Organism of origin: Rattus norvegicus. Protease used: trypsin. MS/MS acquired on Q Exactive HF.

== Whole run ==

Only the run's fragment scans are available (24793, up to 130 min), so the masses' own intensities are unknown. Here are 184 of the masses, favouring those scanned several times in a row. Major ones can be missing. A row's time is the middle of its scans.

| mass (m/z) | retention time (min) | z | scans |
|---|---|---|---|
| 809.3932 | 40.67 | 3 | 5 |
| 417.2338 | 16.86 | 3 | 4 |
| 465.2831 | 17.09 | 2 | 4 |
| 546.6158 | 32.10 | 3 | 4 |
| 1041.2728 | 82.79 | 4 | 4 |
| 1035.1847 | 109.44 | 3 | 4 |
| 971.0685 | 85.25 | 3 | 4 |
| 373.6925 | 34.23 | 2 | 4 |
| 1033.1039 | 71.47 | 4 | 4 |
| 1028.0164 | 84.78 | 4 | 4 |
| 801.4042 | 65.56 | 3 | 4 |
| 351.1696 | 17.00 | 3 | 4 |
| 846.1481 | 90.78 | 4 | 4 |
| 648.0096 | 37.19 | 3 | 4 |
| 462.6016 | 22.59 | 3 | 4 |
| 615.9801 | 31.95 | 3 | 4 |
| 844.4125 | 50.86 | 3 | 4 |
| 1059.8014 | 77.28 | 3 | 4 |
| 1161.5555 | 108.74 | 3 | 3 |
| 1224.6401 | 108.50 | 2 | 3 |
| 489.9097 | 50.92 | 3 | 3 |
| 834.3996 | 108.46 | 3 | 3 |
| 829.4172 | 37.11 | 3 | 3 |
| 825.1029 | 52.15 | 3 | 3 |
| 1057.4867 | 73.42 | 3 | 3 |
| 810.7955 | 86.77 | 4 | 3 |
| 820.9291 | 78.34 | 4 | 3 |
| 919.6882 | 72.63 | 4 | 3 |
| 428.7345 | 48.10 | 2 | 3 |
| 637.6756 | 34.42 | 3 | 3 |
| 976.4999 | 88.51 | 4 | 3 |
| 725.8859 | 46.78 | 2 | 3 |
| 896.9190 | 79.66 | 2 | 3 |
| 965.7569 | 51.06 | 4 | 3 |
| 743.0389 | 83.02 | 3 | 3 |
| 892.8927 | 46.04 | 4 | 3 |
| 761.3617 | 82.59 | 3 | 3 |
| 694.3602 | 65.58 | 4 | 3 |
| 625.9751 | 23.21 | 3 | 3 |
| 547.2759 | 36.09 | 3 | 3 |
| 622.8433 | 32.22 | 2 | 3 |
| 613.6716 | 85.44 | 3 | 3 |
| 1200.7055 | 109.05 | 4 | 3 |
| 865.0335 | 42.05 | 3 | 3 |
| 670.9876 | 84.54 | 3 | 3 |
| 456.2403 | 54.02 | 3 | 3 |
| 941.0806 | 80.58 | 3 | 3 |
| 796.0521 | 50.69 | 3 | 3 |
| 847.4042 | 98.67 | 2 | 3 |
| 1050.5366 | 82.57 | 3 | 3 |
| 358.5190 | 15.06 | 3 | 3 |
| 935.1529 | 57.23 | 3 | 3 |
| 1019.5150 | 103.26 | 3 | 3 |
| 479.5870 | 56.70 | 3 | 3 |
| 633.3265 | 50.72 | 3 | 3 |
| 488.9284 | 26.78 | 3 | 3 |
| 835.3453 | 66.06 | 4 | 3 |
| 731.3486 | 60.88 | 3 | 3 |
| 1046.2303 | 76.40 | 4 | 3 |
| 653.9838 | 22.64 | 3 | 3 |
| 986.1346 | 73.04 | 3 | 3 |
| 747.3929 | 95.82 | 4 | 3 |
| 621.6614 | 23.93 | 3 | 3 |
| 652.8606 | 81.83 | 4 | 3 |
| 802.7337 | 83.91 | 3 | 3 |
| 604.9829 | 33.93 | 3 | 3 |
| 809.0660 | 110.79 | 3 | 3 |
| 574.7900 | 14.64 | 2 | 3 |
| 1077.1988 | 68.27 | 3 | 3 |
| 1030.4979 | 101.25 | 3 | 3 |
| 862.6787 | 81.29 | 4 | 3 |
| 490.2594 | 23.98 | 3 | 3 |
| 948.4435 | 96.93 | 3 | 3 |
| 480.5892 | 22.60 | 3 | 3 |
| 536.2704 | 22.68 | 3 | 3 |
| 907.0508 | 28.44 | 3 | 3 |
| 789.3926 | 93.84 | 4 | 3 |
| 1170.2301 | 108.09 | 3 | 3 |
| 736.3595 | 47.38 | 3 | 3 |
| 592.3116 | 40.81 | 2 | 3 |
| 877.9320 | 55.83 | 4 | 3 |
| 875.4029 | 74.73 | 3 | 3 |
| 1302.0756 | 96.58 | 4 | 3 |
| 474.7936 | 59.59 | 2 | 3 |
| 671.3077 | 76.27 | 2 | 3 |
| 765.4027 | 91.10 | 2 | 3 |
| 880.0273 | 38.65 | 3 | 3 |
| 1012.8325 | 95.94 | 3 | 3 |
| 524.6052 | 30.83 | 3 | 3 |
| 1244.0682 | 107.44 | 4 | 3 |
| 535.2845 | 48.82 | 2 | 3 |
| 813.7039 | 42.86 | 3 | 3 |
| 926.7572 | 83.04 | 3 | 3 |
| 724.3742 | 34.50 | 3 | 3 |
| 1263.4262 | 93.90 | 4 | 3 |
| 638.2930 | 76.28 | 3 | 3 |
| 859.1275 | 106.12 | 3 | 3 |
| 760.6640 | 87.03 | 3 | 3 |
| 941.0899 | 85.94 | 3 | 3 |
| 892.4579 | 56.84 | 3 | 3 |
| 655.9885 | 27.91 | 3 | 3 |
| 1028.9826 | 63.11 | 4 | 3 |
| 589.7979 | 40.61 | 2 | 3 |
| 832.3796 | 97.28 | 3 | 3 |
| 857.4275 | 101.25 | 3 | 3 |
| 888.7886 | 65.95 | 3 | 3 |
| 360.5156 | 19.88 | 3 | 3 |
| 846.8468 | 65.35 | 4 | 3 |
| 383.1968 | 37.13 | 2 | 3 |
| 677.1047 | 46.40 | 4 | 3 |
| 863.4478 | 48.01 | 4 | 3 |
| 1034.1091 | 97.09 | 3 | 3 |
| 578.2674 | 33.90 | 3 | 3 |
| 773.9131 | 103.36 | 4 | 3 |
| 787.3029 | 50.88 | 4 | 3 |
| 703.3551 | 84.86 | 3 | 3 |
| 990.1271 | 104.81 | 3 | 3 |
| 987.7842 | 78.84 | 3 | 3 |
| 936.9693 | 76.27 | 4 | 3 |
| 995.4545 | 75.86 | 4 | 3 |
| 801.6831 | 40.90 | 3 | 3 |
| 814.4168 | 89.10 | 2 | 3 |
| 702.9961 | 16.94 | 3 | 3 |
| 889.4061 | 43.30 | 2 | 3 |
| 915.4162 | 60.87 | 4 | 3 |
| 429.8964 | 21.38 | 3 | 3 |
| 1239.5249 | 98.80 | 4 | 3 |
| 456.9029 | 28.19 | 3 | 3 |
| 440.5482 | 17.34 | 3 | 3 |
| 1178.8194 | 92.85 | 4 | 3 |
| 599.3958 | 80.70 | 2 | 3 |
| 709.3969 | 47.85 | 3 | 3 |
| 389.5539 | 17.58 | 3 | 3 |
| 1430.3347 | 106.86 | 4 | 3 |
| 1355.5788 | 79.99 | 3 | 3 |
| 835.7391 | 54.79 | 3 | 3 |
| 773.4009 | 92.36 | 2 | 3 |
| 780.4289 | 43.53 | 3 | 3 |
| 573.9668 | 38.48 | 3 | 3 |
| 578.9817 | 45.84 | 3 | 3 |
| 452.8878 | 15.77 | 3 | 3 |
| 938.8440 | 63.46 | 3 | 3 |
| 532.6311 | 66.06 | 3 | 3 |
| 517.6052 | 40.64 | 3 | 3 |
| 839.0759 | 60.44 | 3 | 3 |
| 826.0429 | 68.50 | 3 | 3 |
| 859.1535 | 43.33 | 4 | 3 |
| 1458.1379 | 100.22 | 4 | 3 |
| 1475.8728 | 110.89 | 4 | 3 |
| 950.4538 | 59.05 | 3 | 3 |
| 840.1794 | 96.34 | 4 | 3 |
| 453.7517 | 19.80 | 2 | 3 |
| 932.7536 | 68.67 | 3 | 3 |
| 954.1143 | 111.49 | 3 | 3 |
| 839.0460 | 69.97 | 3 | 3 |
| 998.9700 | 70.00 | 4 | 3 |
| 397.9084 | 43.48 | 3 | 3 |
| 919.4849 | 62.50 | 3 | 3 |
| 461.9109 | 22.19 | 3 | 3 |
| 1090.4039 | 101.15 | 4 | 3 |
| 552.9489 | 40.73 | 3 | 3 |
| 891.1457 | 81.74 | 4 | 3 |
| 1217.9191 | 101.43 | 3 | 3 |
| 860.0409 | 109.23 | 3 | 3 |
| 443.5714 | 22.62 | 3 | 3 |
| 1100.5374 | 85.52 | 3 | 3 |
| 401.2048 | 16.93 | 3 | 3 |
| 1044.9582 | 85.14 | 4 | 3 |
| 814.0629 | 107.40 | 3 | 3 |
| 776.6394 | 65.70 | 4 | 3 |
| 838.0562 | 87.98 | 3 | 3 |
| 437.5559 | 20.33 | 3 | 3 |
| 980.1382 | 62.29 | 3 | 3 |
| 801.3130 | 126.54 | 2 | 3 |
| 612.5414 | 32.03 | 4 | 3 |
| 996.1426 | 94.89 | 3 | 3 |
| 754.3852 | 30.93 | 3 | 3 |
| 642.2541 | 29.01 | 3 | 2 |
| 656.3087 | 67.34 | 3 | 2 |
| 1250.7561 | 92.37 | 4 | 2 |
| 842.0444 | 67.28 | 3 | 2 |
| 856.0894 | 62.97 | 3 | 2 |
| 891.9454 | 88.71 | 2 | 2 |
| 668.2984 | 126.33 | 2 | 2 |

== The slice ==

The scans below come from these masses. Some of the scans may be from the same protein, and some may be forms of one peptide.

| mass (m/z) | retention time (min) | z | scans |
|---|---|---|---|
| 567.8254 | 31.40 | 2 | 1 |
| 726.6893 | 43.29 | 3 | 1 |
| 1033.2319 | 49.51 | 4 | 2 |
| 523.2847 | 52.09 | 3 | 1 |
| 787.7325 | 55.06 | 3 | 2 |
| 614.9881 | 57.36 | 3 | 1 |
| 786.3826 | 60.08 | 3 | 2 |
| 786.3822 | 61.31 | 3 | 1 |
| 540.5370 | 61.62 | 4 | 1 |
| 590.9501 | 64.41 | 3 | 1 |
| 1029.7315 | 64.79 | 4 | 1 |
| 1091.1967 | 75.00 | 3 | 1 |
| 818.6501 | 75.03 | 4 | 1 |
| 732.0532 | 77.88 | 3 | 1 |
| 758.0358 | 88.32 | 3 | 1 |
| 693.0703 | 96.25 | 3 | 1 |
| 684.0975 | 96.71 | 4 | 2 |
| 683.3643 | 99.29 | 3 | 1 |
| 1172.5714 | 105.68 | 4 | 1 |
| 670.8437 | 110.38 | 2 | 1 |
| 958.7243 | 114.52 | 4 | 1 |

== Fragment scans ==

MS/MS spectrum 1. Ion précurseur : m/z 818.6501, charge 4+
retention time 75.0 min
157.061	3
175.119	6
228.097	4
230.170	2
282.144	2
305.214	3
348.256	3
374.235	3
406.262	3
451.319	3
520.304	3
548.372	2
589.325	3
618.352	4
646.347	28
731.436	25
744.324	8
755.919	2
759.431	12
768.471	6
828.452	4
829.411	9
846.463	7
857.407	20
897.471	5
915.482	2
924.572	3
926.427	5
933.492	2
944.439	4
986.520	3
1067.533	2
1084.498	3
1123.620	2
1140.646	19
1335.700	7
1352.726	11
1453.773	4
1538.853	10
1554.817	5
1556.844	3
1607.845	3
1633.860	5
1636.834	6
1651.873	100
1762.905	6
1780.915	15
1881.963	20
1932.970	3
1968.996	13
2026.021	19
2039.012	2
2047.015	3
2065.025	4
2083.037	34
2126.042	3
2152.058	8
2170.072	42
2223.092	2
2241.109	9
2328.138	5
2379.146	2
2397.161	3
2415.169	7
Call: (tmtpro)-TNS(ph)GISSASGGSTEPTTPDSERPAQALLR (very strong)
Source protein: Ral GTPase-activating protein subunit beta (Ralgapb, P86410)
Annotation:
1651.873: y15
2170.072: y21
2083.037: y20
646.347: b4-H3PO4
857.407: b5
1881.963: y17
1140.646: y10
2026.021: y19
1780.915: y16
1968.996: y18
759.431: b5-H3PO4
1352.726: y12
829.411: a5
2241.109: y22
744.324: b4
2152.058: y21-H2O
846.463: b6-H3PO4
1335.700: y12-NH3
2415.169: y24
175.119: y1
768.471: y7
1762.905: y16-H2O
2328.138: y23
926.427: b6-H2O
1633.860: y15-H2O
1554.817: y14
2065.025: y20-H2O
1453.773: y13
944.439: b6
520.304: b2
589.325: b3-H3PO4
1084.498: b8-H2O
2397.161: y24-H2O
924.572: y8
305.214: whole tag
406.262: b1
2223.092: y22-H2O
1123.620: y10-NH3
933.492: b7-H3PO4

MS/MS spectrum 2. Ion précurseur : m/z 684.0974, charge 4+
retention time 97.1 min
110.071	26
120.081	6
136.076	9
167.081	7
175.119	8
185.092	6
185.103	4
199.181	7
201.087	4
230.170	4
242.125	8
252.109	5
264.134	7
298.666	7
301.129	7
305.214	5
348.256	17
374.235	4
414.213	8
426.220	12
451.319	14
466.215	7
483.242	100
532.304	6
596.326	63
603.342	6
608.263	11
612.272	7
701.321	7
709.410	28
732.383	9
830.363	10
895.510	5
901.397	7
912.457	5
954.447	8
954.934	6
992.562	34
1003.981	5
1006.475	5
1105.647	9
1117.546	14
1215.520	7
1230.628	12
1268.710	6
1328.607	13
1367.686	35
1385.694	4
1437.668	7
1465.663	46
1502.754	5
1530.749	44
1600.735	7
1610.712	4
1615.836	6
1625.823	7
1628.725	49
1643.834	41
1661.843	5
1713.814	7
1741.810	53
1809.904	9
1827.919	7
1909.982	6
Call: (tmtpro)-S(ph)ASAEAANEIHYIPSVLIGGHGR (strong)
Source protein: RCG46046 (Astn1, A6ID38)
Annotation:
483.242: y5
596.326: y6
1741.810: b13
1628.725: b12
1465.663: b11
1530.749: b12-H3PO4
1643.834: b13-H3PO4
1367.686: b11-H3PO4
992.562: y10
709.410: y7
110.071: Imm-H
1117.546: b9-H3PO4
1328.607: b10
1230.628: b10-H3PO4
426.220: y4
830.363: b5
136.076: Imm-Y
732.383: b5-H3PO4
1105.647: y11
414.213: internal IHY
242.125: y5++
954.447: b15-H2O++
175.119: y1
901.397: b6
298.666: y6++
1600.735: a12
612.272: b3-H2O
167.081: internal PS-H2O
466.215: y5-NH3
1827.919: b15-H3PO4
1437.668: a11
1215.520: b9
1713.814: a13
701.321: b4
301.129: internal HY
1268.710: y12
185.092: internal PS
603.342: b4-H3PO4
954.934: b15-NH3++
532.304: b3-H3PO4
305.214: whole tag
895.510: y9
1003.981: b16-H2O++
252.109: internal GGH
1610.712: b12-H2O
185.103: y3++
201.087: internal AE

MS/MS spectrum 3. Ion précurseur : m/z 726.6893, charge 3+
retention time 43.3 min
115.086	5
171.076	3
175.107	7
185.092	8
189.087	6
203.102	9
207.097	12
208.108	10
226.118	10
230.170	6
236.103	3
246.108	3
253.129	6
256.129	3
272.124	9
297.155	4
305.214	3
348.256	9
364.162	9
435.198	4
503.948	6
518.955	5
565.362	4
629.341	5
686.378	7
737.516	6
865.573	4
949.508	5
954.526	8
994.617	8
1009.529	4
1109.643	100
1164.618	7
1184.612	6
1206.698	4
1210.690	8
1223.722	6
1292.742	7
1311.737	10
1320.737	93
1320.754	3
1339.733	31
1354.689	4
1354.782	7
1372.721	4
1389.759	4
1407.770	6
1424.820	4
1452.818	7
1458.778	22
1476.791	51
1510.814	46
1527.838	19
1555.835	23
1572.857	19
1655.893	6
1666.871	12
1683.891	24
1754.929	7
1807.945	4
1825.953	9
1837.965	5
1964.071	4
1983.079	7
Call: (tmtpro)-K(tmtpro)QEDPNSS(ph)PQATTS (strong)
Source protein: Thiamine transporter 1 (Slc19a2, A0A8I5ZVN5)
Annotation:
1109.643: b4
1320.737: b6
1476.791: b8-H3PO4
207.097: y2
994.617: b3
1292.742: a6
1407.770: b7
189.087: y2-H2O
737.516: b1
1206.698: b5
865.573: b2
297.155: internal PQA
1389.759: b7-H2O
305.214: whole tag

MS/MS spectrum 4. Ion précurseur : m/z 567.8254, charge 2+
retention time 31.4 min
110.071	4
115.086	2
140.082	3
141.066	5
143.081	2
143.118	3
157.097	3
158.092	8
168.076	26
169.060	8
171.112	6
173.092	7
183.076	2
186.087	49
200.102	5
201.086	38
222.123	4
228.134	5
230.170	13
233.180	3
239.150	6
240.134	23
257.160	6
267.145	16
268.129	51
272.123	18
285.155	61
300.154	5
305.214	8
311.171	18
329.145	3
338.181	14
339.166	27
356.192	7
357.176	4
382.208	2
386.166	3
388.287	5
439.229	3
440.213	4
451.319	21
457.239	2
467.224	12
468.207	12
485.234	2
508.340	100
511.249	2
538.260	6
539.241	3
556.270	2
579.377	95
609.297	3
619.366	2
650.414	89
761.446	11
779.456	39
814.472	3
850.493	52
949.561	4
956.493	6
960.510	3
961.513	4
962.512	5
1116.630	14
Call: QGVAEAAGK(tmtpro) (very strong)
Source protein: Alpha-synuclein (Snca, P37377)
Annotation:
508.340: y2
579.377: y3
650.414: y4
285.155: b3
850.493: y6
268.129: b3-NH3
186.087: b2
779.456: y5
201.086: internal AE
339.166: b4-NH3
168.076: b2-H2O
451.319: y1
272.123: internal AEA
267.145: b3-H2O
338.181: b4-H2O
468.207: b5-NH3
467.224: b5-H2O
761.446: y5-H2O
305.214: whole tag
169.060: b2-NH3
158.092: a2
356.192: b4
173.092: internal AE-CO
257.160: a3
538.260: b6-H2O
171.112: internal VA
200.102: internal AAG
228.134: internal GVA
300.154: internal VAE
949.561: y7
357.176: internal GVAE
143.118: internal VA-CO
609.297: b7-H2O
157.097: internal GV
329.145: internal EAAG
539.241: b6-NH3
183.076: internal AE-H2O
457.239: a5
485.234: b5
115.086: internal AA-CO
556.270: b6
143.081: internal AA

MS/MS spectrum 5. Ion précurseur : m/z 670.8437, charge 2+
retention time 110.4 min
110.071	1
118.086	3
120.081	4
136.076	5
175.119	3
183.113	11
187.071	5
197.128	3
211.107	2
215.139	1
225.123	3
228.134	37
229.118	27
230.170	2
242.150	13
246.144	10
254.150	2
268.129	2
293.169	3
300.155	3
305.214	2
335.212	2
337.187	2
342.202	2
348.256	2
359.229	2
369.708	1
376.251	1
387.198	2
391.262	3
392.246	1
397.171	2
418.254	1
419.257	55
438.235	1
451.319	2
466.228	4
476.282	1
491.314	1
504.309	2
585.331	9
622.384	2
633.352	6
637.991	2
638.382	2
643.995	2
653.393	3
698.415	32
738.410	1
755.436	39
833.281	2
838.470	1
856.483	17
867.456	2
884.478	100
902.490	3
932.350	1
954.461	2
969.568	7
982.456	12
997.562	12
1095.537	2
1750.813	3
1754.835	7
Call: (tmtpro)-NPS(ph)LGEIQV (very strong)
Source protein: Neurotensin receptor type 2 (Ntsr2, Q63384)
Annotation:
884.478: b6-H3PO4
419.257: b1
755.436: b5-H3PO4
228.134: y2-H2O
698.415: b4-H3PO4
229.118: y2-NH3
242.150: internal IQ
982.456: b6
997.562: b7-H3PO4
246.144: y2
585.331: b3-H3PO4
187.071: internal GE
118.086: y1
391.262: a1
300.155: internal LGE
359.229: y3
954.461: a6
305.214: whole tag
1095.537: b7
342.202: y3-NH3

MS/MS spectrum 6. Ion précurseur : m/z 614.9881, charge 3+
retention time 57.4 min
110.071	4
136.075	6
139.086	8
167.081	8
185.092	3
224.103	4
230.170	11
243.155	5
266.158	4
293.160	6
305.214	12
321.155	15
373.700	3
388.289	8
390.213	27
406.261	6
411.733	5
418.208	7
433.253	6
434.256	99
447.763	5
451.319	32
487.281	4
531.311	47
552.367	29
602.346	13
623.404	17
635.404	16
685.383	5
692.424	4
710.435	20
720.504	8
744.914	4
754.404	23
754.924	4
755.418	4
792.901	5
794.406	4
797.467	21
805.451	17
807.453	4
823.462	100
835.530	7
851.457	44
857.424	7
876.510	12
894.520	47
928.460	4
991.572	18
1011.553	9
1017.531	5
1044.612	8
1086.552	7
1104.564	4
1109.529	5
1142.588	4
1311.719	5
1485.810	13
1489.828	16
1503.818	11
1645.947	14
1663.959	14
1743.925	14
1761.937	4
Call: (tmtpro)-EPPGS(ph)PPSSATK(tmtpro) (very strong)
Source protein: TBC1 domain family member 5 (Tbc1d5, A0A0G2K712)
Annotation:
434.256: b1
894.520: y6
531.311: b2
851.457: b6-H3PO4
451.319: y1
552.367: y2
754.404: b5-H3PO4
797.467: y5
710.435: y4
991.572: y7
623.404: y3
876.510: y6-H2O
305.214: whole tag
167.081: internal PS-H2O
406.261: a1
685.383: b4
1311.719: y11-H3PO4
447.763: y6++
487.281: y7-H2O++
692.424: y4-H2O
185.092: internal PS

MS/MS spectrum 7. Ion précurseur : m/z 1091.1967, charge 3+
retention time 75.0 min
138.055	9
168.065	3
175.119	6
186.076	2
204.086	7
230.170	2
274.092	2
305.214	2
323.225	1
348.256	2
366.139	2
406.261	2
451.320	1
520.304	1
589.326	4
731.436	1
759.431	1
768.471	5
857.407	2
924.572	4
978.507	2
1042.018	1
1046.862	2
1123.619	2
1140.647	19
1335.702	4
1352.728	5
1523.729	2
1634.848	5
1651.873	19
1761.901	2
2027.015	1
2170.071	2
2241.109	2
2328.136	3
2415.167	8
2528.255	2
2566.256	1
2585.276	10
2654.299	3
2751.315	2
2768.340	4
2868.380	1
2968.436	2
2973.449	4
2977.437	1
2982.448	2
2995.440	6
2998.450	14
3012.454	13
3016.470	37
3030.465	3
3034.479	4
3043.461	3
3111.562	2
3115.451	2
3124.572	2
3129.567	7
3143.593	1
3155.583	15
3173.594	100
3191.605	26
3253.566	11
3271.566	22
The same neutral mass as scan 1, in a different charge state and at about the same time. Recurring here: scan 1's y8, y10, y12, y15, y21, y22, y23 and y24.
Call: (tmtpro)-TNS(ph)GISSASGGSTEPTTPDSERPAQALLR (very strong)
Source protein: Ral GTPase-activating protein subunit beta (Ralgapb, P86410)
Annotation:
3271.566: precursor
1651.873: y15
1140.647: y10
2585.276: y26
2415.167: y24
175.119: y1
1352.728: y12
1634.848: y15-NH3
768.471: y7
2768.340: y28-H3PO4
589.326: b3-H3PO4
1335.702: y12-NH3
924.572: y8
2328.136: y23
2654.299: y27-H3PO4
2170.071: y21
305.214: whole tag
406.261: b1
2528.255: y25
1123.619: y10-NH3
857.407: b5
2241.109: y22
759.431: b5-H3PO4
1042.018: y20++
520.304: b2

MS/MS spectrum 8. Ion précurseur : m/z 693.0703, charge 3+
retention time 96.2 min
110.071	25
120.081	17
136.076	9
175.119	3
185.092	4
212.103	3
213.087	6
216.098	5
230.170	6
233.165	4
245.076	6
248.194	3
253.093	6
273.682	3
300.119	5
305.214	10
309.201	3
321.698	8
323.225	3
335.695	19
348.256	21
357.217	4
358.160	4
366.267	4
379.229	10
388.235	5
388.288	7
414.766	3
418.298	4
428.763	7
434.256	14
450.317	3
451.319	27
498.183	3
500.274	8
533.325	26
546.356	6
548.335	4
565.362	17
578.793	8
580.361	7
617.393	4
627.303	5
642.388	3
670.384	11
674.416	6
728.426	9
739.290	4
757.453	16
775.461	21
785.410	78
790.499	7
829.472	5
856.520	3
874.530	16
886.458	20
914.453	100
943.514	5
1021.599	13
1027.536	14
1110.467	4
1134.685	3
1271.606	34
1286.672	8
Call: (tmtpro)-LQAGTVFINTYNK(tmtpro) (very strong)
Source protein: Cytosolic 10-formyltetrahydrofolate dehydrogenase (Aldh1l1, P28037)
Annotation:
451.319: y1
775.461: b5
565.362: y2
120.081: Imm-F
757.453: b5-H2O
874.530: b6
1021.599: b7
305.214: whole tag
728.426: y3
136.076: Imm-Y
546.356: b2
674.416: b4
943.514: y5
829.472: y4
418.298: b1
617.393: b3
548.335: y2-NH3
856.520: b6-H2O
1134.685: b8

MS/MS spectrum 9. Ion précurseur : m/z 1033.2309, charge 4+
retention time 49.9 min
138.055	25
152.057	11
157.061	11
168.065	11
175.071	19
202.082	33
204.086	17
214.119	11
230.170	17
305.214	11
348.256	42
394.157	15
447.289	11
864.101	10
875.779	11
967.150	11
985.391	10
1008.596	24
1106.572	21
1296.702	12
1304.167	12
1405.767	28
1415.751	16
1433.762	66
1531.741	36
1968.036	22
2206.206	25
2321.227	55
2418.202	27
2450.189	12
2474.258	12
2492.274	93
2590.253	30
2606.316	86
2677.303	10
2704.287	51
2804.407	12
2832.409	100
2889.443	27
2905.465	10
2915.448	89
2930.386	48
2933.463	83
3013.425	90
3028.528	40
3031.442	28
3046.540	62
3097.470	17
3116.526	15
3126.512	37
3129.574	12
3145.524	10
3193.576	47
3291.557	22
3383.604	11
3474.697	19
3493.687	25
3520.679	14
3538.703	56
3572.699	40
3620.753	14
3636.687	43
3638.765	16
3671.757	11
Call: (tmtpro)-S(ph)K(tmtpro)SDNSSHPQK(tmtpro)DDGDNPETIM(ox)SSGNVNSSS (weak); alternatively (tmtpro)-SK(tmtpro)S(ph)DNSSHPQK(tmtpro)DDGDNPETIM(ox)SSGNVNSSS (weak)
Source protein: Sphingosine 1-phosphate receptor 1 (S1pr1, P48303)
Annotation, taking the likeliest candidate:
1433.762: b8-H3PO4
2321.227: b13-H3PO4
1531.741: b8
2206.206: b12-H3PO4
1008.596: b4-H3PO4
1106.572: b4
175.071: y2-H2O
3638.765: b26-H3PO4
394.157: y4
1296.702: b7-H3PO4
1304.167: b16-H3PO4++
447.289: b3-H3PO4++
305.214: whole tag
985.391: y10
3145.524: b20

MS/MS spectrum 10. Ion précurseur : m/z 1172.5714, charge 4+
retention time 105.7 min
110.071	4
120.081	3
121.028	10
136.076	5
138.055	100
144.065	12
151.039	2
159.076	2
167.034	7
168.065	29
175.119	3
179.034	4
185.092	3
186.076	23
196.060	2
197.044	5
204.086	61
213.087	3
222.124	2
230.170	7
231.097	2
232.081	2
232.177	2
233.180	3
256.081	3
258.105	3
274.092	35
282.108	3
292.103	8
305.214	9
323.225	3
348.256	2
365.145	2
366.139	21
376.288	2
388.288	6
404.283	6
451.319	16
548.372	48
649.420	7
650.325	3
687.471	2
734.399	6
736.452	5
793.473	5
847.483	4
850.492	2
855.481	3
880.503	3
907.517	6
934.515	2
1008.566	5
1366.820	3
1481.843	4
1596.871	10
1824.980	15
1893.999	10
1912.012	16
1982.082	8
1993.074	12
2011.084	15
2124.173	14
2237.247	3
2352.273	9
Call: (tmtpro)-VNSEISK(tmtpro)DDLDSVILDSEGTS(ph)PDAQEDMTGNSTPK(tmtpro) (moderate); alternatively (tmtpro)-VNSEISK(tmtpro)DDLDSVILDS(ph)EGTSPDAQEDMTGNSTPK(tmtpro) (very weak); alternatively (tmtpro)-VNSEISK(tmtpro)DDLDSVILDSEGT(ph)SPDAQEDMTGNSTPK(tmtpro) (very weak)
Source protein: Microtubule-associated protein 9 (Map9, D3ZAG3)
Annotation, taking the likeliest candidate:
548.372: y2
451.319: y1
1912.012: b12
1824.980: b11
2011.084: b13
2124.173: b14
1993.074: b13-H2O
1596.871: b9
1893.999: b12-H2O
305.214: whole tag
2352.273: b16
649.420: y3
907.517: y6
734.399: b4
404.283: b1
1008.566: y7
736.452: y4
847.483: b5
1481.843: b8
2237.247: b15
1366.820: b7
855.481: b10++
850.492: y5
934.515: b6
376.288: a1

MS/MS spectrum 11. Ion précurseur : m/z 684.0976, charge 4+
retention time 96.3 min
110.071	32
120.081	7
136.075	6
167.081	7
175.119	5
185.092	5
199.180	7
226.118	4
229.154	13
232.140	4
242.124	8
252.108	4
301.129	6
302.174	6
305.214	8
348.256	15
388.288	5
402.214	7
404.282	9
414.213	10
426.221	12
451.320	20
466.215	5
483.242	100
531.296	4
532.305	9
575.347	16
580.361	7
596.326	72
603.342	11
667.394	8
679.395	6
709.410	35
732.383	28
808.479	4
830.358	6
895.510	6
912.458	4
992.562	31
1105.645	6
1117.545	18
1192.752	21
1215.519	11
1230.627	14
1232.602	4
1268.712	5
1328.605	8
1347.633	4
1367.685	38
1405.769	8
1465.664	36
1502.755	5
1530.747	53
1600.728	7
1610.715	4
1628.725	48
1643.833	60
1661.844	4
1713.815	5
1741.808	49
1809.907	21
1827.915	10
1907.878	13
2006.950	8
Same precursor as scan 2. Shared peaks include scan 2's y5, y5++, y6, y7, y9, y10, y11 and y12.
Call: (tmtpro)-S(ph)ASAEAANEIHYIPSVLIGGHGR (moderate); alternatively (tmtpro)-SAS(ph)AEAANEIHYIPSVLIGGHGR (very weak)
Source protein: RCG46046 (Astn1, A6ID38)
Annotation, taking the likeliest candidate:
483.242: y5
596.326: y6
1643.833: b13-H3PO4
1530.747: b12-H3PO4
1741.808: b13
1628.725: b12
1367.685: b11-H3PO4
1465.664: b11
709.410: y7
110.071: Imm-H
992.562: y10
732.383: b5-H3PO4
1117.545: b9-H3PO4
1230.627: b10-H3PO4
1907.878: b15-H2O
426.221: y4
1215.519: b9
603.342: b4-H3PO4
1827.915: b15-H3PO4
414.213: internal IHY
532.305: b3-H3PO4
2006.950: b16-H2O
242.124: y5++
1405.769: y13
1328.605: b10
305.214: whole tag
1600.728: a12
167.081: internal PS-H2O
136.075: Imm-Y
301.129: internal HY
830.358: b5
1105.645: y11
895.510: y9
466.215: y5-NH3
1268.712: y12
1713.815: a13
185.092: internal PS
175.119: y1
808.479: y8
232.140: y2
1610.715: b12-H2O
252.108: internal GGH

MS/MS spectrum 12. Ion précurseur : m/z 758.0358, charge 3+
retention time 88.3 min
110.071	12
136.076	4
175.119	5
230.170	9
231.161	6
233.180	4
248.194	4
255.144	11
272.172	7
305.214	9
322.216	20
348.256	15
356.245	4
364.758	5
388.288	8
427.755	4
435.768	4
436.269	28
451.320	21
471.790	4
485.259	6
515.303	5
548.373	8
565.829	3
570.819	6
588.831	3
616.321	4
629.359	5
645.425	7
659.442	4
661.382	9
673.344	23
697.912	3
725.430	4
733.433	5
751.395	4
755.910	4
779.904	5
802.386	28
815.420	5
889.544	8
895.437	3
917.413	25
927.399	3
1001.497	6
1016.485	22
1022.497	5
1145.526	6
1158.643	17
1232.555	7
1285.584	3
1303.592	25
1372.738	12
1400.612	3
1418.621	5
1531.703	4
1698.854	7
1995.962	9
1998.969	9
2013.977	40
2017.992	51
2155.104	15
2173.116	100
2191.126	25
Call: (tmtpro)-RLS(ph)LDASEVDEGAC(cam)LPR (very strong)
Source protein: Rho/Rac guanine nucleotide exchange factor 18 (Arhgef18, A0A8I5ZLL3)
Annotation:
802.386: y7
436.269: b5-H3PO4++
1303.592: y12
917.413: y8
673.344: y6
1016.485: y9
322.216: b3-H3PO4++
1158.643: b8-H3PO4
1372.738: b10-H3PO4
255.144: y2-NH3
305.214: whole tag
1232.555: y11
272.172: y2
1145.526: y10
485.259: b5++
231.161: b1++
175.119: y1
815.420: b13-H3PO4++
1418.621: y13
629.359: b9-H3PO4++
779.904: b12-H3PO4++
515.303: b7-H3PO4++
751.395: b11-H3PO4++
1531.703: y14
471.790: b6-H3PO4++
616.321: y5
1400.612: y13-H2O
895.437: b14-H3PO4++
1285.584: y12-H2O

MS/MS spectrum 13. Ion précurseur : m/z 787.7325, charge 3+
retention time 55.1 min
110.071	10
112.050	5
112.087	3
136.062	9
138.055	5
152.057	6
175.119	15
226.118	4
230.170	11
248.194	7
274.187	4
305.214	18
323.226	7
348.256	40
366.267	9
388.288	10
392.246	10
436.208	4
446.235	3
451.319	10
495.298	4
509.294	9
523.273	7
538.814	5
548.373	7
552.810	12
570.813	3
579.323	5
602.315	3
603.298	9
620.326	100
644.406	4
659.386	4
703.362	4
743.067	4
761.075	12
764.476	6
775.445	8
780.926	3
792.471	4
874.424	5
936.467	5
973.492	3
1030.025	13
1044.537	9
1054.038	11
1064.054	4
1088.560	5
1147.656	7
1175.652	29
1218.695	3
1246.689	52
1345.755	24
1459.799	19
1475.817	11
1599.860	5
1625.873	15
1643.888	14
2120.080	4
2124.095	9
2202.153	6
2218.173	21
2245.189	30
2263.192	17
Call: (tmtpro)-RLSMPQSAAVNTT(ph)PPHNR (very strong)
Source protein: Ral GTPase-activating protein subunit beta (Ralgapb, P86410)
Annotation:
620.326: y5
1246.689: b9
1175.652: b8
1345.755: b10
1459.799: b11
305.214: whole tag
175.119: y1
1643.888: b13-H3PO4
552.810: b7++
110.071: Imm-H
509.294: b6++
603.298: y5-NH3
775.445: b4-NH3
523.273: y4
1147.656: a8
764.476: a4
579.323: b8-H2O++
1088.560: y10-H3PO4
792.471: b4
226.118: internal PQ
703.362: y6-H3PO4
644.406: b3-NH3
1218.695: a9
780.926: b12++
112.087: Imm-R-NH3

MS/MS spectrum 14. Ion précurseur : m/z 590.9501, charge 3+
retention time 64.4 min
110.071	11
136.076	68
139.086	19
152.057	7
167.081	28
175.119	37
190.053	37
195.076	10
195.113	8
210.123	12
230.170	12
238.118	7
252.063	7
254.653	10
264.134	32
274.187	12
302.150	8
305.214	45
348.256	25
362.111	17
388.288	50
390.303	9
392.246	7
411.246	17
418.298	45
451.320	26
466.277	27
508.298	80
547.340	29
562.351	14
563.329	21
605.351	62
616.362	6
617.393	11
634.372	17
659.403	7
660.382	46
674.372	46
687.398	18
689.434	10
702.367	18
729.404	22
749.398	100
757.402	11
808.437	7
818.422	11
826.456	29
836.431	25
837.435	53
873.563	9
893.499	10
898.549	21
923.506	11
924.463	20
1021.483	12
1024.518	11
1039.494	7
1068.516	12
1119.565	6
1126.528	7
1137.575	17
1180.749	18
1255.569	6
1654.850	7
Call: (tmtpro)-LESDSYS(ph)PPHVR (very strong)
Source protein: Ral GTPase-activating protein subunit beta (Ralgapb, P86410)
Annotation:
749.398: b4
508.298: y4
136.076: Imm-Y
605.351: y5
837.435: y7-H3PO4
674.372: y6-H3PO4
305.214: whole tag
418.298: b1
175.119: y1
547.340: b2
836.431: b5
924.463: y8-H3PO4
362.111: internal S(ph)PP
411.246: y3
634.372: b3
274.187: y2
1068.516: b7-H3PO4
110.071: Imm-H
818.422: b5-H2O
254.653: y4++
390.303: a1
195.113: internal PP
1126.528: y10-H3PO4
1039.494: y9-H3PO4
808.437: a5
1255.569: y11-H3PO4
616.362: b3-H2O

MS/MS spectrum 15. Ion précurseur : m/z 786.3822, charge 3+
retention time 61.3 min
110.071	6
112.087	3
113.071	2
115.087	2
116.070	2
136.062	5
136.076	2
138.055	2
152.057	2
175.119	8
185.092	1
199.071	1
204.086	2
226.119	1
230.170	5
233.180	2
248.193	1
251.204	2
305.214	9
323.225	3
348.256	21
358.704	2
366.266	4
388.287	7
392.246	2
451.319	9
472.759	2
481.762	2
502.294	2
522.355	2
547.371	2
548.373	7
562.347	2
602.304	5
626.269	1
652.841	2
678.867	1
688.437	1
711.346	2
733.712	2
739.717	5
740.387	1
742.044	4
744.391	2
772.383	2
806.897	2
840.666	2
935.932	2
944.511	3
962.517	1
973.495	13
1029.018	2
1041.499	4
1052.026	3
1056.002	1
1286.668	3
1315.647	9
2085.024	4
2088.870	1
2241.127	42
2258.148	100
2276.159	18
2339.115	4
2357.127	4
Call: (tmtpro)-RGES(ph)LDNLDSQRPGSWR (strong)
Source protein: LIM domain 7 (Lmo7, A0ABK0LP56)
Annotation:
973.495: y8
305.214: whole tag
1315.647: y11
175.119: y1
602.304: y5
2357.127: precursor
2085.024: b16-H3PO4
944.511: b6-H3PO4
1286.668: b9-H3PO4
112.087: Imm-R-NH3
806.897: y14-H3PO4++
772.383: y13++
358.704: b4-H3PO4++
472.759: b6-H3PO4++
740.387: y6-H2O

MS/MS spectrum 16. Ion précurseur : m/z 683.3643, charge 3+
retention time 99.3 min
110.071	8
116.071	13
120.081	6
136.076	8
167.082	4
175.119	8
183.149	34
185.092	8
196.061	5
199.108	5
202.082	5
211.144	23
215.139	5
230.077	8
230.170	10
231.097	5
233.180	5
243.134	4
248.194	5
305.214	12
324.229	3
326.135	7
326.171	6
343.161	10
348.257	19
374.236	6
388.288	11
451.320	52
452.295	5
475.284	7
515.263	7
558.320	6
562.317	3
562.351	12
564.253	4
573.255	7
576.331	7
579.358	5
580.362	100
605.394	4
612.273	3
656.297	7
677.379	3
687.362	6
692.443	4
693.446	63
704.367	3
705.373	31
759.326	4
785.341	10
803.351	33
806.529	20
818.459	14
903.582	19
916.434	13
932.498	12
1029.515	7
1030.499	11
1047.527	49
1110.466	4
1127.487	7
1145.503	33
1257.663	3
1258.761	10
Call: (tmtpro)-S(ph)TTELNDPLIEK(tmtpro) (strong); alternatively (tmtpro)-ST(ph)TELNDPLIEK(tmtpro) (very weak)
Source protein: LIM domain 7 (Lmo7, A0ABK0LP56)
Annotation, taking the likeliest candidate:
580.362: y2
693.446: y3
451.320: y1
1047.527: b7-H3PO4
183.149: internal PL-CO
803.351: b4
1145.503: b7
705.373: b4-H3PO4
211.144: internal PL
806.529: y4
903.582: y5
818.459: b5-H3PO4
916.434: b5
932.498: b6-H3PO4
562.351: y2-H2O
305.214: whole tag
343.161: internal LND
785.341: b4-H2O
230.077: internal ND
573.255: b2
475.284: b2-H3PO4
656.297: b3-H2O
576.331: b3-H3PO4
1127.487: b7-H2O
326.171: internal DPL
558.320: y7-NH3++
452.295: y5++
202.082: internal ND-CO
215.139: internal EL-CO
231.097: internal TE
243.134: internal EL
1257.663: b9-H3PO4
324.229: internal PLI

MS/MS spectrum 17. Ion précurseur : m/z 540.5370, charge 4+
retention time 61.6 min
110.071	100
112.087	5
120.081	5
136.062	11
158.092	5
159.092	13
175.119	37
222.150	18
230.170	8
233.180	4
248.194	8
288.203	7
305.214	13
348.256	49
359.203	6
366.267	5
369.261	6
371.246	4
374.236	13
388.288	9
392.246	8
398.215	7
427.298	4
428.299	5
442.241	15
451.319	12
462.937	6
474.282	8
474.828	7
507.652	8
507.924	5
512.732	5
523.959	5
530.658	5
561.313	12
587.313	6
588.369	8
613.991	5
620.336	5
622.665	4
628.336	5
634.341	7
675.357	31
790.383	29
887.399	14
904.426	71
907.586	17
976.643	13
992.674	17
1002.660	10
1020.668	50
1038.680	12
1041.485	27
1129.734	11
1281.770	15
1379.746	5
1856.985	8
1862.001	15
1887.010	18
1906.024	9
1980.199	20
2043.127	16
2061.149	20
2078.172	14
Call: (tmtpro)-K(tmtpro)TS(ph)LHNDNSWIR (moderate); alternatively (tmtpro)-K(tmtpro)T(ph)SLHNDNSWIR (very weak)
Source protein: LIM domain 7 (Lmo7, A0ABK0LP56)
Annotation, taking the likeliest candidate:
110.071: Imm-H
904.426: y7
1020.668: b4-H3PO4
175.119: y1
675.357: y5
790.383: y6
1041.485: y8
907.586: b3-H3PO4
887.399: y7-NH3
305.214: whole tag
159.092: Imm-W
561.313: y4
474.282: y3
288.203: y2
369.261: b1++
512.732: y8-NH3++
112.087: Imm-R-NH3
158.092: y1-NH3

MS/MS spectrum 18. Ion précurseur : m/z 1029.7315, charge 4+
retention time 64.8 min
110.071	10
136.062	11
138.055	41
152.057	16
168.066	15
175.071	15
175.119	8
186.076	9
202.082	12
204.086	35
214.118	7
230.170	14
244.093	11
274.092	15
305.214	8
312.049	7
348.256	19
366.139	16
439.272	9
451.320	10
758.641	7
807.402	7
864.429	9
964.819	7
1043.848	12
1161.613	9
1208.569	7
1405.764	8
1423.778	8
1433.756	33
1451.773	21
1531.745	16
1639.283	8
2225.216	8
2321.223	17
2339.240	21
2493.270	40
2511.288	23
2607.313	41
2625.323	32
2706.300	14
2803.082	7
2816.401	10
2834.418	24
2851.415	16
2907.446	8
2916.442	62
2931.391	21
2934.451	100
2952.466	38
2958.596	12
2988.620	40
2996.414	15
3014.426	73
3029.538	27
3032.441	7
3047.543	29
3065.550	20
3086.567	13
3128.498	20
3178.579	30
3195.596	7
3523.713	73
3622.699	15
Call: (tmtpro)-SK(tmtpro)S(ph)DNSSHPQK(tmtpro)DDGDNPETIMSSGNVNSSS as its M+2 isotope (very weak); alternatively (tmtpro)-SK(tmtpro)SDNS(ph)SHPQK(tmtpro)DDGDNPETIMSSGNVNSSS as its M+2 isotope (very weak); alternatively (tmtpro)-S(ph)K(tmtpro)SDNSSHPQK(tmtpro)DDGDNPETIMSSGNVNSSS as its M+2 isotope (very weak); alternatively (tmtpro)-SK(tmtpro)SDNSS(ph)HPQK(tmtpro)DDGDNPETIMSSGNVNSSS as its M+2 isotope (very weak)
Source protein: Sphingosine 1-phosphate receptor 1 (S1pr1, P48303), if the peptide is right
Annotation, taking the likeliest candidate:
2934.451: b19-H3PO4
3523.713: b25-H3PO4
3014.426: b19-H2O
2607.313: b16-H3PO4
2493.270: b15-H3PO4
1433.756: b8-H3PO4
3178.579: b21-H3PO4
3047.543: b20-H3PO4
2931.391: b18
3128.498: b20-NH3
2321.223: b13-H3PO4
1531.745: b8
175.071: y2-H2O
202.082: internal NS
110.071: Imm-H
864.429: b15+++
305.214: whole tag
214.118: internal NV
3032.441: b19

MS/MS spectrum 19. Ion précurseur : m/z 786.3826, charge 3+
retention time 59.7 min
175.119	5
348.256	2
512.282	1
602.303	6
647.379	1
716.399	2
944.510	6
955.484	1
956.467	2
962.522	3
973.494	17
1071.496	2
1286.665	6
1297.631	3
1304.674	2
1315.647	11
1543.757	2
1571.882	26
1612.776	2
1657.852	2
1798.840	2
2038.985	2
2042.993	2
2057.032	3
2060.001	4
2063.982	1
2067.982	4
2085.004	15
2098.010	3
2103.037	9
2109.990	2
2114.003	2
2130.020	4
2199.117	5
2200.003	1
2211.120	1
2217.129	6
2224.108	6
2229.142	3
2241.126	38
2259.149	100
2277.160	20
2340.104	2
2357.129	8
Same precursor as scan 15, but 2 min earlier. The peaks in common include that scan's y1, y5, y8 and y11.
Call: (tmtpro)-RGES(ph)LDNLDSQRPGSWR (strong)
Source protein: LIM domain 7 (Lmo7, A0ABK0LP56)
Annotation:
973.494: y8
1315.647: y11
2357.129: precursor
944.510: b6-H3PO4
1286.665: b9-H3PO4
602.303: y5
175.119: y1
1297.631: y11-H2O
956.467: y8-NH3
1798.840: y16-H3PO4
1543.757: y13
716.399: b4-H3PO4
1657.852: b12-H3PO4
1071.496: y9-NH3
1612.776: y14-H3PO4
955.484: y8-H2O
647.379: b3

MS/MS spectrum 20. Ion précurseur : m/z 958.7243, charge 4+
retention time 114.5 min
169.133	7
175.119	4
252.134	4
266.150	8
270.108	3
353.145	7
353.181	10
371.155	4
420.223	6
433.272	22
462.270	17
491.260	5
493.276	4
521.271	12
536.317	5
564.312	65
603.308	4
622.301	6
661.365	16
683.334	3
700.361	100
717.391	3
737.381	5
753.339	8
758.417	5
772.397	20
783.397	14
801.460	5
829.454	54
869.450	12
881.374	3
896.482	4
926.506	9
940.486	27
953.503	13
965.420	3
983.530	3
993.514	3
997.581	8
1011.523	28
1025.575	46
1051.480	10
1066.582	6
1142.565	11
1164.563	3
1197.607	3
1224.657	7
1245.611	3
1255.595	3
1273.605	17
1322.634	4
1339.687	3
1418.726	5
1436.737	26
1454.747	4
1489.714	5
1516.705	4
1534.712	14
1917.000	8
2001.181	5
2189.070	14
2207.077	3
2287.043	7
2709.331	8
Call: (tmtpro)-GAMPPAPVPPGTPAPPGPAAMMPDGTLGLT(ph)PPTTER (very strong)
Source protein: Non-POU domain-containing octamer-binding protein (Nono, Q5FVM4)
Annotation:
700.361: y6
564.312: b3
829.454: b6
1025.575: b8
1436.737: y14-H3PO4
433.272: b2
462.270: internal PPAPV
661.365: b4
1534.712: y14
783.397: y7-H3PO4
2189.070: y22-H3PO4
953.503: y9-H3PO4
521.271: internal PPGTPA
353.181: internal PPGT
1051.480: y9
926.506: b7
997.581: a8
266.150: internal PPA
2709.331: y28-H3PO4
2287.043: y22
1224.657: y12-H3PO4
1066.582: y10-H3PO4
420.223: internal PAPPG
801.460: a6
491.260: internal PPGPAA
536.317: a3
758.417: b5
252.134: internal PPG
175.119: y1
603.308: y5
896.482: y8-H3PO4
1322.634: y12
1516.705: y14-H2O
371.155: internal PDGT
270.108: internal PDG
1164.563: y10
683.334: y6-NH3
881.374: y7
1339.687: y13-H3PO4

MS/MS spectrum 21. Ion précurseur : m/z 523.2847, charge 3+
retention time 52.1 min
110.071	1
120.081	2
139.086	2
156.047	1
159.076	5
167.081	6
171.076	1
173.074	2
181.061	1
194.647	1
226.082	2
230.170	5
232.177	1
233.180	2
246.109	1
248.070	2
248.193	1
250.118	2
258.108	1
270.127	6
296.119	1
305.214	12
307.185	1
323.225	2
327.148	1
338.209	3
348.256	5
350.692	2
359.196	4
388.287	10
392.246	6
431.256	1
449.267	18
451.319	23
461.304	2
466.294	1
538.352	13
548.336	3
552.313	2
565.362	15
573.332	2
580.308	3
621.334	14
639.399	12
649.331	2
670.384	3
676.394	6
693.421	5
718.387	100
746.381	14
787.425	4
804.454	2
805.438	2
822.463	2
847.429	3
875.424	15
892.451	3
Call: (tmtpro)-FLEQQS(ph)K(tmtpro) (strong)
Source protein: Keratin, type II cytoskeletal 8 (A0ABK0M3Q8) (or a close relative)
Annotation:
451.319: y1
565.362: b2
746.381: y3
305.214: whole tag
676.394: b3-H2O
805.438: b4-NH3
822.463: b4
804.454: b4-H2O
120.081: Imm-F

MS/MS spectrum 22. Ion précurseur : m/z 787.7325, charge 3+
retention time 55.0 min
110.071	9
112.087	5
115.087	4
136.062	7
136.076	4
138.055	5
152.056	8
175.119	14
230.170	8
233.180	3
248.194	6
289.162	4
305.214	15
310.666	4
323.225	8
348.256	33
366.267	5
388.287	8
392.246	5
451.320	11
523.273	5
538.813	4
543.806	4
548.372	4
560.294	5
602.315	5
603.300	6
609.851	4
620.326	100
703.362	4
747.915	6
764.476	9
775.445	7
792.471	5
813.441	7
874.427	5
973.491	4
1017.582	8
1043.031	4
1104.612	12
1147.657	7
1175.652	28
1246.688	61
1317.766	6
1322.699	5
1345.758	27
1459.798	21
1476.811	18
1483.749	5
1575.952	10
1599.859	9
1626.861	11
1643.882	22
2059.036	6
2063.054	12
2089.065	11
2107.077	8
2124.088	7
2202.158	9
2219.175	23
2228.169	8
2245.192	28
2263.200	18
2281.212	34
Same precursor as scan 13 and at about the same time. The peaks in common include that scan's b4, b8, b9, b10, b11, y1, y4 and y5.
Call: (tmtpro)-RLSMPQSAAVNTT(ph)PPHNR (very strong)
Source protein: Ral GTPase-activating protein subunit beta (Ralgapb, P86410)
Annotation:
620.326: y5
1246.688: b9
1175.652: b8
1345.758: b10
1643.882: b13-H3PO4
1459.798: b11
305.214: whole tag
175.119: y1
1104.612: b7
110.071: Imm-H
764.476: a4
1017.582: b6
1147.657: a8
775.445: b4-NH3
603.300: y5-NH3
1317.766: a10
523.273: y4
112.087: Imm-R-NH3
792.471: b4
310.666: y5++
289.162: y2
703.362: y6-H3PO4
543.806: b7-H2O++

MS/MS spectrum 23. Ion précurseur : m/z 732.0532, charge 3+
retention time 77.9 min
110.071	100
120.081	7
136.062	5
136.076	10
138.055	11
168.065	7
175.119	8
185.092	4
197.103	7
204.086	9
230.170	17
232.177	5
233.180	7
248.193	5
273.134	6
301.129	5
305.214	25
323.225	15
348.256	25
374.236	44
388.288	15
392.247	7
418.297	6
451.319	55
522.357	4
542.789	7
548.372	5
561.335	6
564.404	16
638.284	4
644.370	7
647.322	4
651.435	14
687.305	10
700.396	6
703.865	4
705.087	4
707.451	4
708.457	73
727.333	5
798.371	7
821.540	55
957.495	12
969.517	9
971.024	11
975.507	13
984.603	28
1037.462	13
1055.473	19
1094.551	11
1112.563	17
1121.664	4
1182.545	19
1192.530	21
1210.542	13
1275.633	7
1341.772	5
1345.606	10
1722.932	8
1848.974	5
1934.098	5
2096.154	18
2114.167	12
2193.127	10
Call: (tmtpro)-S(ph)PSAATSSHYLGSLK(tmtpro) (strong)
Source protein: Microtubule-associated protein 9 (Map9, D3ZAG3)
Annotation:
110.071: Imm-H
708.457: y4
451.319: y1
821.540: y5
984.603: y6
305.214: whole tag
1192.530: b9-H2O
1055.473: b8-H2O
1182.545: a9
1112.563: b9-H3PO4
564.404: y2
651.435: y3
975.507: b8-H3PO4
1210.542: b9
136.076: Imm-Y
687.305: b10++
1722.932: y14
1275.633: b10-H3PO4
798.371: b5
561.335: y7++
273.134: internal HY-CO
700.396: b5-H3PO4
727.333: b4
301.129: internal HY
638.284: b3-H2O
1121.664: y7
185.092: internal PS

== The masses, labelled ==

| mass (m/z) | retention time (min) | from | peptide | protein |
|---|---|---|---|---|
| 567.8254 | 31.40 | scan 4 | QGVAEAAGK(tmtpro) | Snca |
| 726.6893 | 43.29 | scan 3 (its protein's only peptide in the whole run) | (tmtpro)-K(tmtpro)QEDPNSS(ph)PQATTS | Slc19a2 (rests on one peptide) |
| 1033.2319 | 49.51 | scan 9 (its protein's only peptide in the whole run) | (tmtpro)-S(ph)K(tmtpro)SDNSSHPQK(tmtpro)DDGDNPETIM(ox)SSGNVNSSS (site uncertain) | S1pr1 (rests on one peptide) |
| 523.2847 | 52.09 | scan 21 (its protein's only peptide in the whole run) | (tmtpro)-FLEQQS(ph)K(tmtpro) | Keratin, type II cytoskeletal 8 (A0ABK0M3Q8) (or a close relative) (rests on one peptide) |
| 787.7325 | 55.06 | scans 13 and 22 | (tmtpro)-RLSMPQSAAVNTT(ph)PPHNR | Ralgapb |
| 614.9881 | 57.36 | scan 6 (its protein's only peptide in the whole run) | (tmtpro)-EPPGS(ph)PPSSATK(tmtpro) | Tbc1d5 (rests on one peptide) |
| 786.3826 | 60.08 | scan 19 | (tmtpro)-RGES(ph)LDNLDSQRPGSWR | Lmo7 |
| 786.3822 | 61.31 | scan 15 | (tmtpro)-RGES(ph)LDNLDSQRPGSWR | Lmo7 |
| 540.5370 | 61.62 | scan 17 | (tmtpro)-K(tmtpro)TS(ph)LHNDNSWIR (site uncertain) | Lmo7 |
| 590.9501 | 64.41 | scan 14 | (tmtpro)-LESDSYS(ph)PPHVR | Ralgapb |
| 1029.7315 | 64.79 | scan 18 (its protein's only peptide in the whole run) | (tmtpro)-SK(tmtpro)S(ph)DNSSHPQK(tmtpro)DDGDNPETIMSSGNVNSSS as its M+2 isotope (only a guess) | S1pr1, if the peptide is right (rests on one peptide) |
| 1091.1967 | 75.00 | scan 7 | (tmtpro)-TNS(ph)GISSASGGSTEPTTPDSERPAQALLR | Ralgapb |
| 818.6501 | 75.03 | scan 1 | (tmtpro)-TNS(ph)GISSASGGSTEPTTPDSERPAQALLR | Ralgapb |
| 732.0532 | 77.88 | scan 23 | (tmtpro)-S(ph)PSAATSSHYLGSLK(tmtpro) | Map9 |
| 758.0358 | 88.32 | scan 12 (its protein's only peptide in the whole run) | (tmtpro)-RLS(ph)LDASEVDEGAC(cam)LPR | Arhgef18 (rests on one peptide) |
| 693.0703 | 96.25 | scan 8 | (tmtpro)-LQAGTVFINTYNK(tmtpro) | Aldh1l1 |
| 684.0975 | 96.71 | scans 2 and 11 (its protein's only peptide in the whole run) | (tmtpro)-S(ph)ASAEAANEIHYIPSVLIGGHGR | Astn1 (rests on one peptide) |
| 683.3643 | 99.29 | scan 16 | (tmtpro)-S(ph)TTELNDPLIEK(tmtpro) (site uncertain) | Lmo7 |
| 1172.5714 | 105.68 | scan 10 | (tmtpro)-VNSEISK(tmtpro)DDLDSVILDSEGTS(ph)PDAQEDMTGNSTPK(tmtpro) (site uncertain) | Map9 |
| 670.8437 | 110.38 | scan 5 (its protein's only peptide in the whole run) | (tmtpro)-NPS(ph)LGEIQV | Ntsr2 (rests on one peptide) |
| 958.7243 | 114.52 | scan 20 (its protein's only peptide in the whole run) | (tmtpro)-GAMPPAPVPPGTPAPPGPAAMMPDGTLGLT(ph)PPTTER | Nono (rests on one peptide) |

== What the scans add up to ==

- Scans 1, 7, 13, 14 and 22: 3 peptides of Ral GTPase-activating protein subunit beta (Ralgapb, P86410). These scans cover residues 367-384, 708-736 and 1437-1448 of its 1484 residues.
- Scans 10 and 23: 2 peptides of Microtubule-associated protein 9 (Map9, D3ZAG3). These scans cover residues 97-131 and 389-403 of its 646 residues.
- Scans 15, 16, 17 and 19: 3 peptides of LIM domain 7 (Lmo7, A0ABK0LP56). These scans cover residues 1476-1487, 1530-1541 and 1560-1576 of its 1729 residues.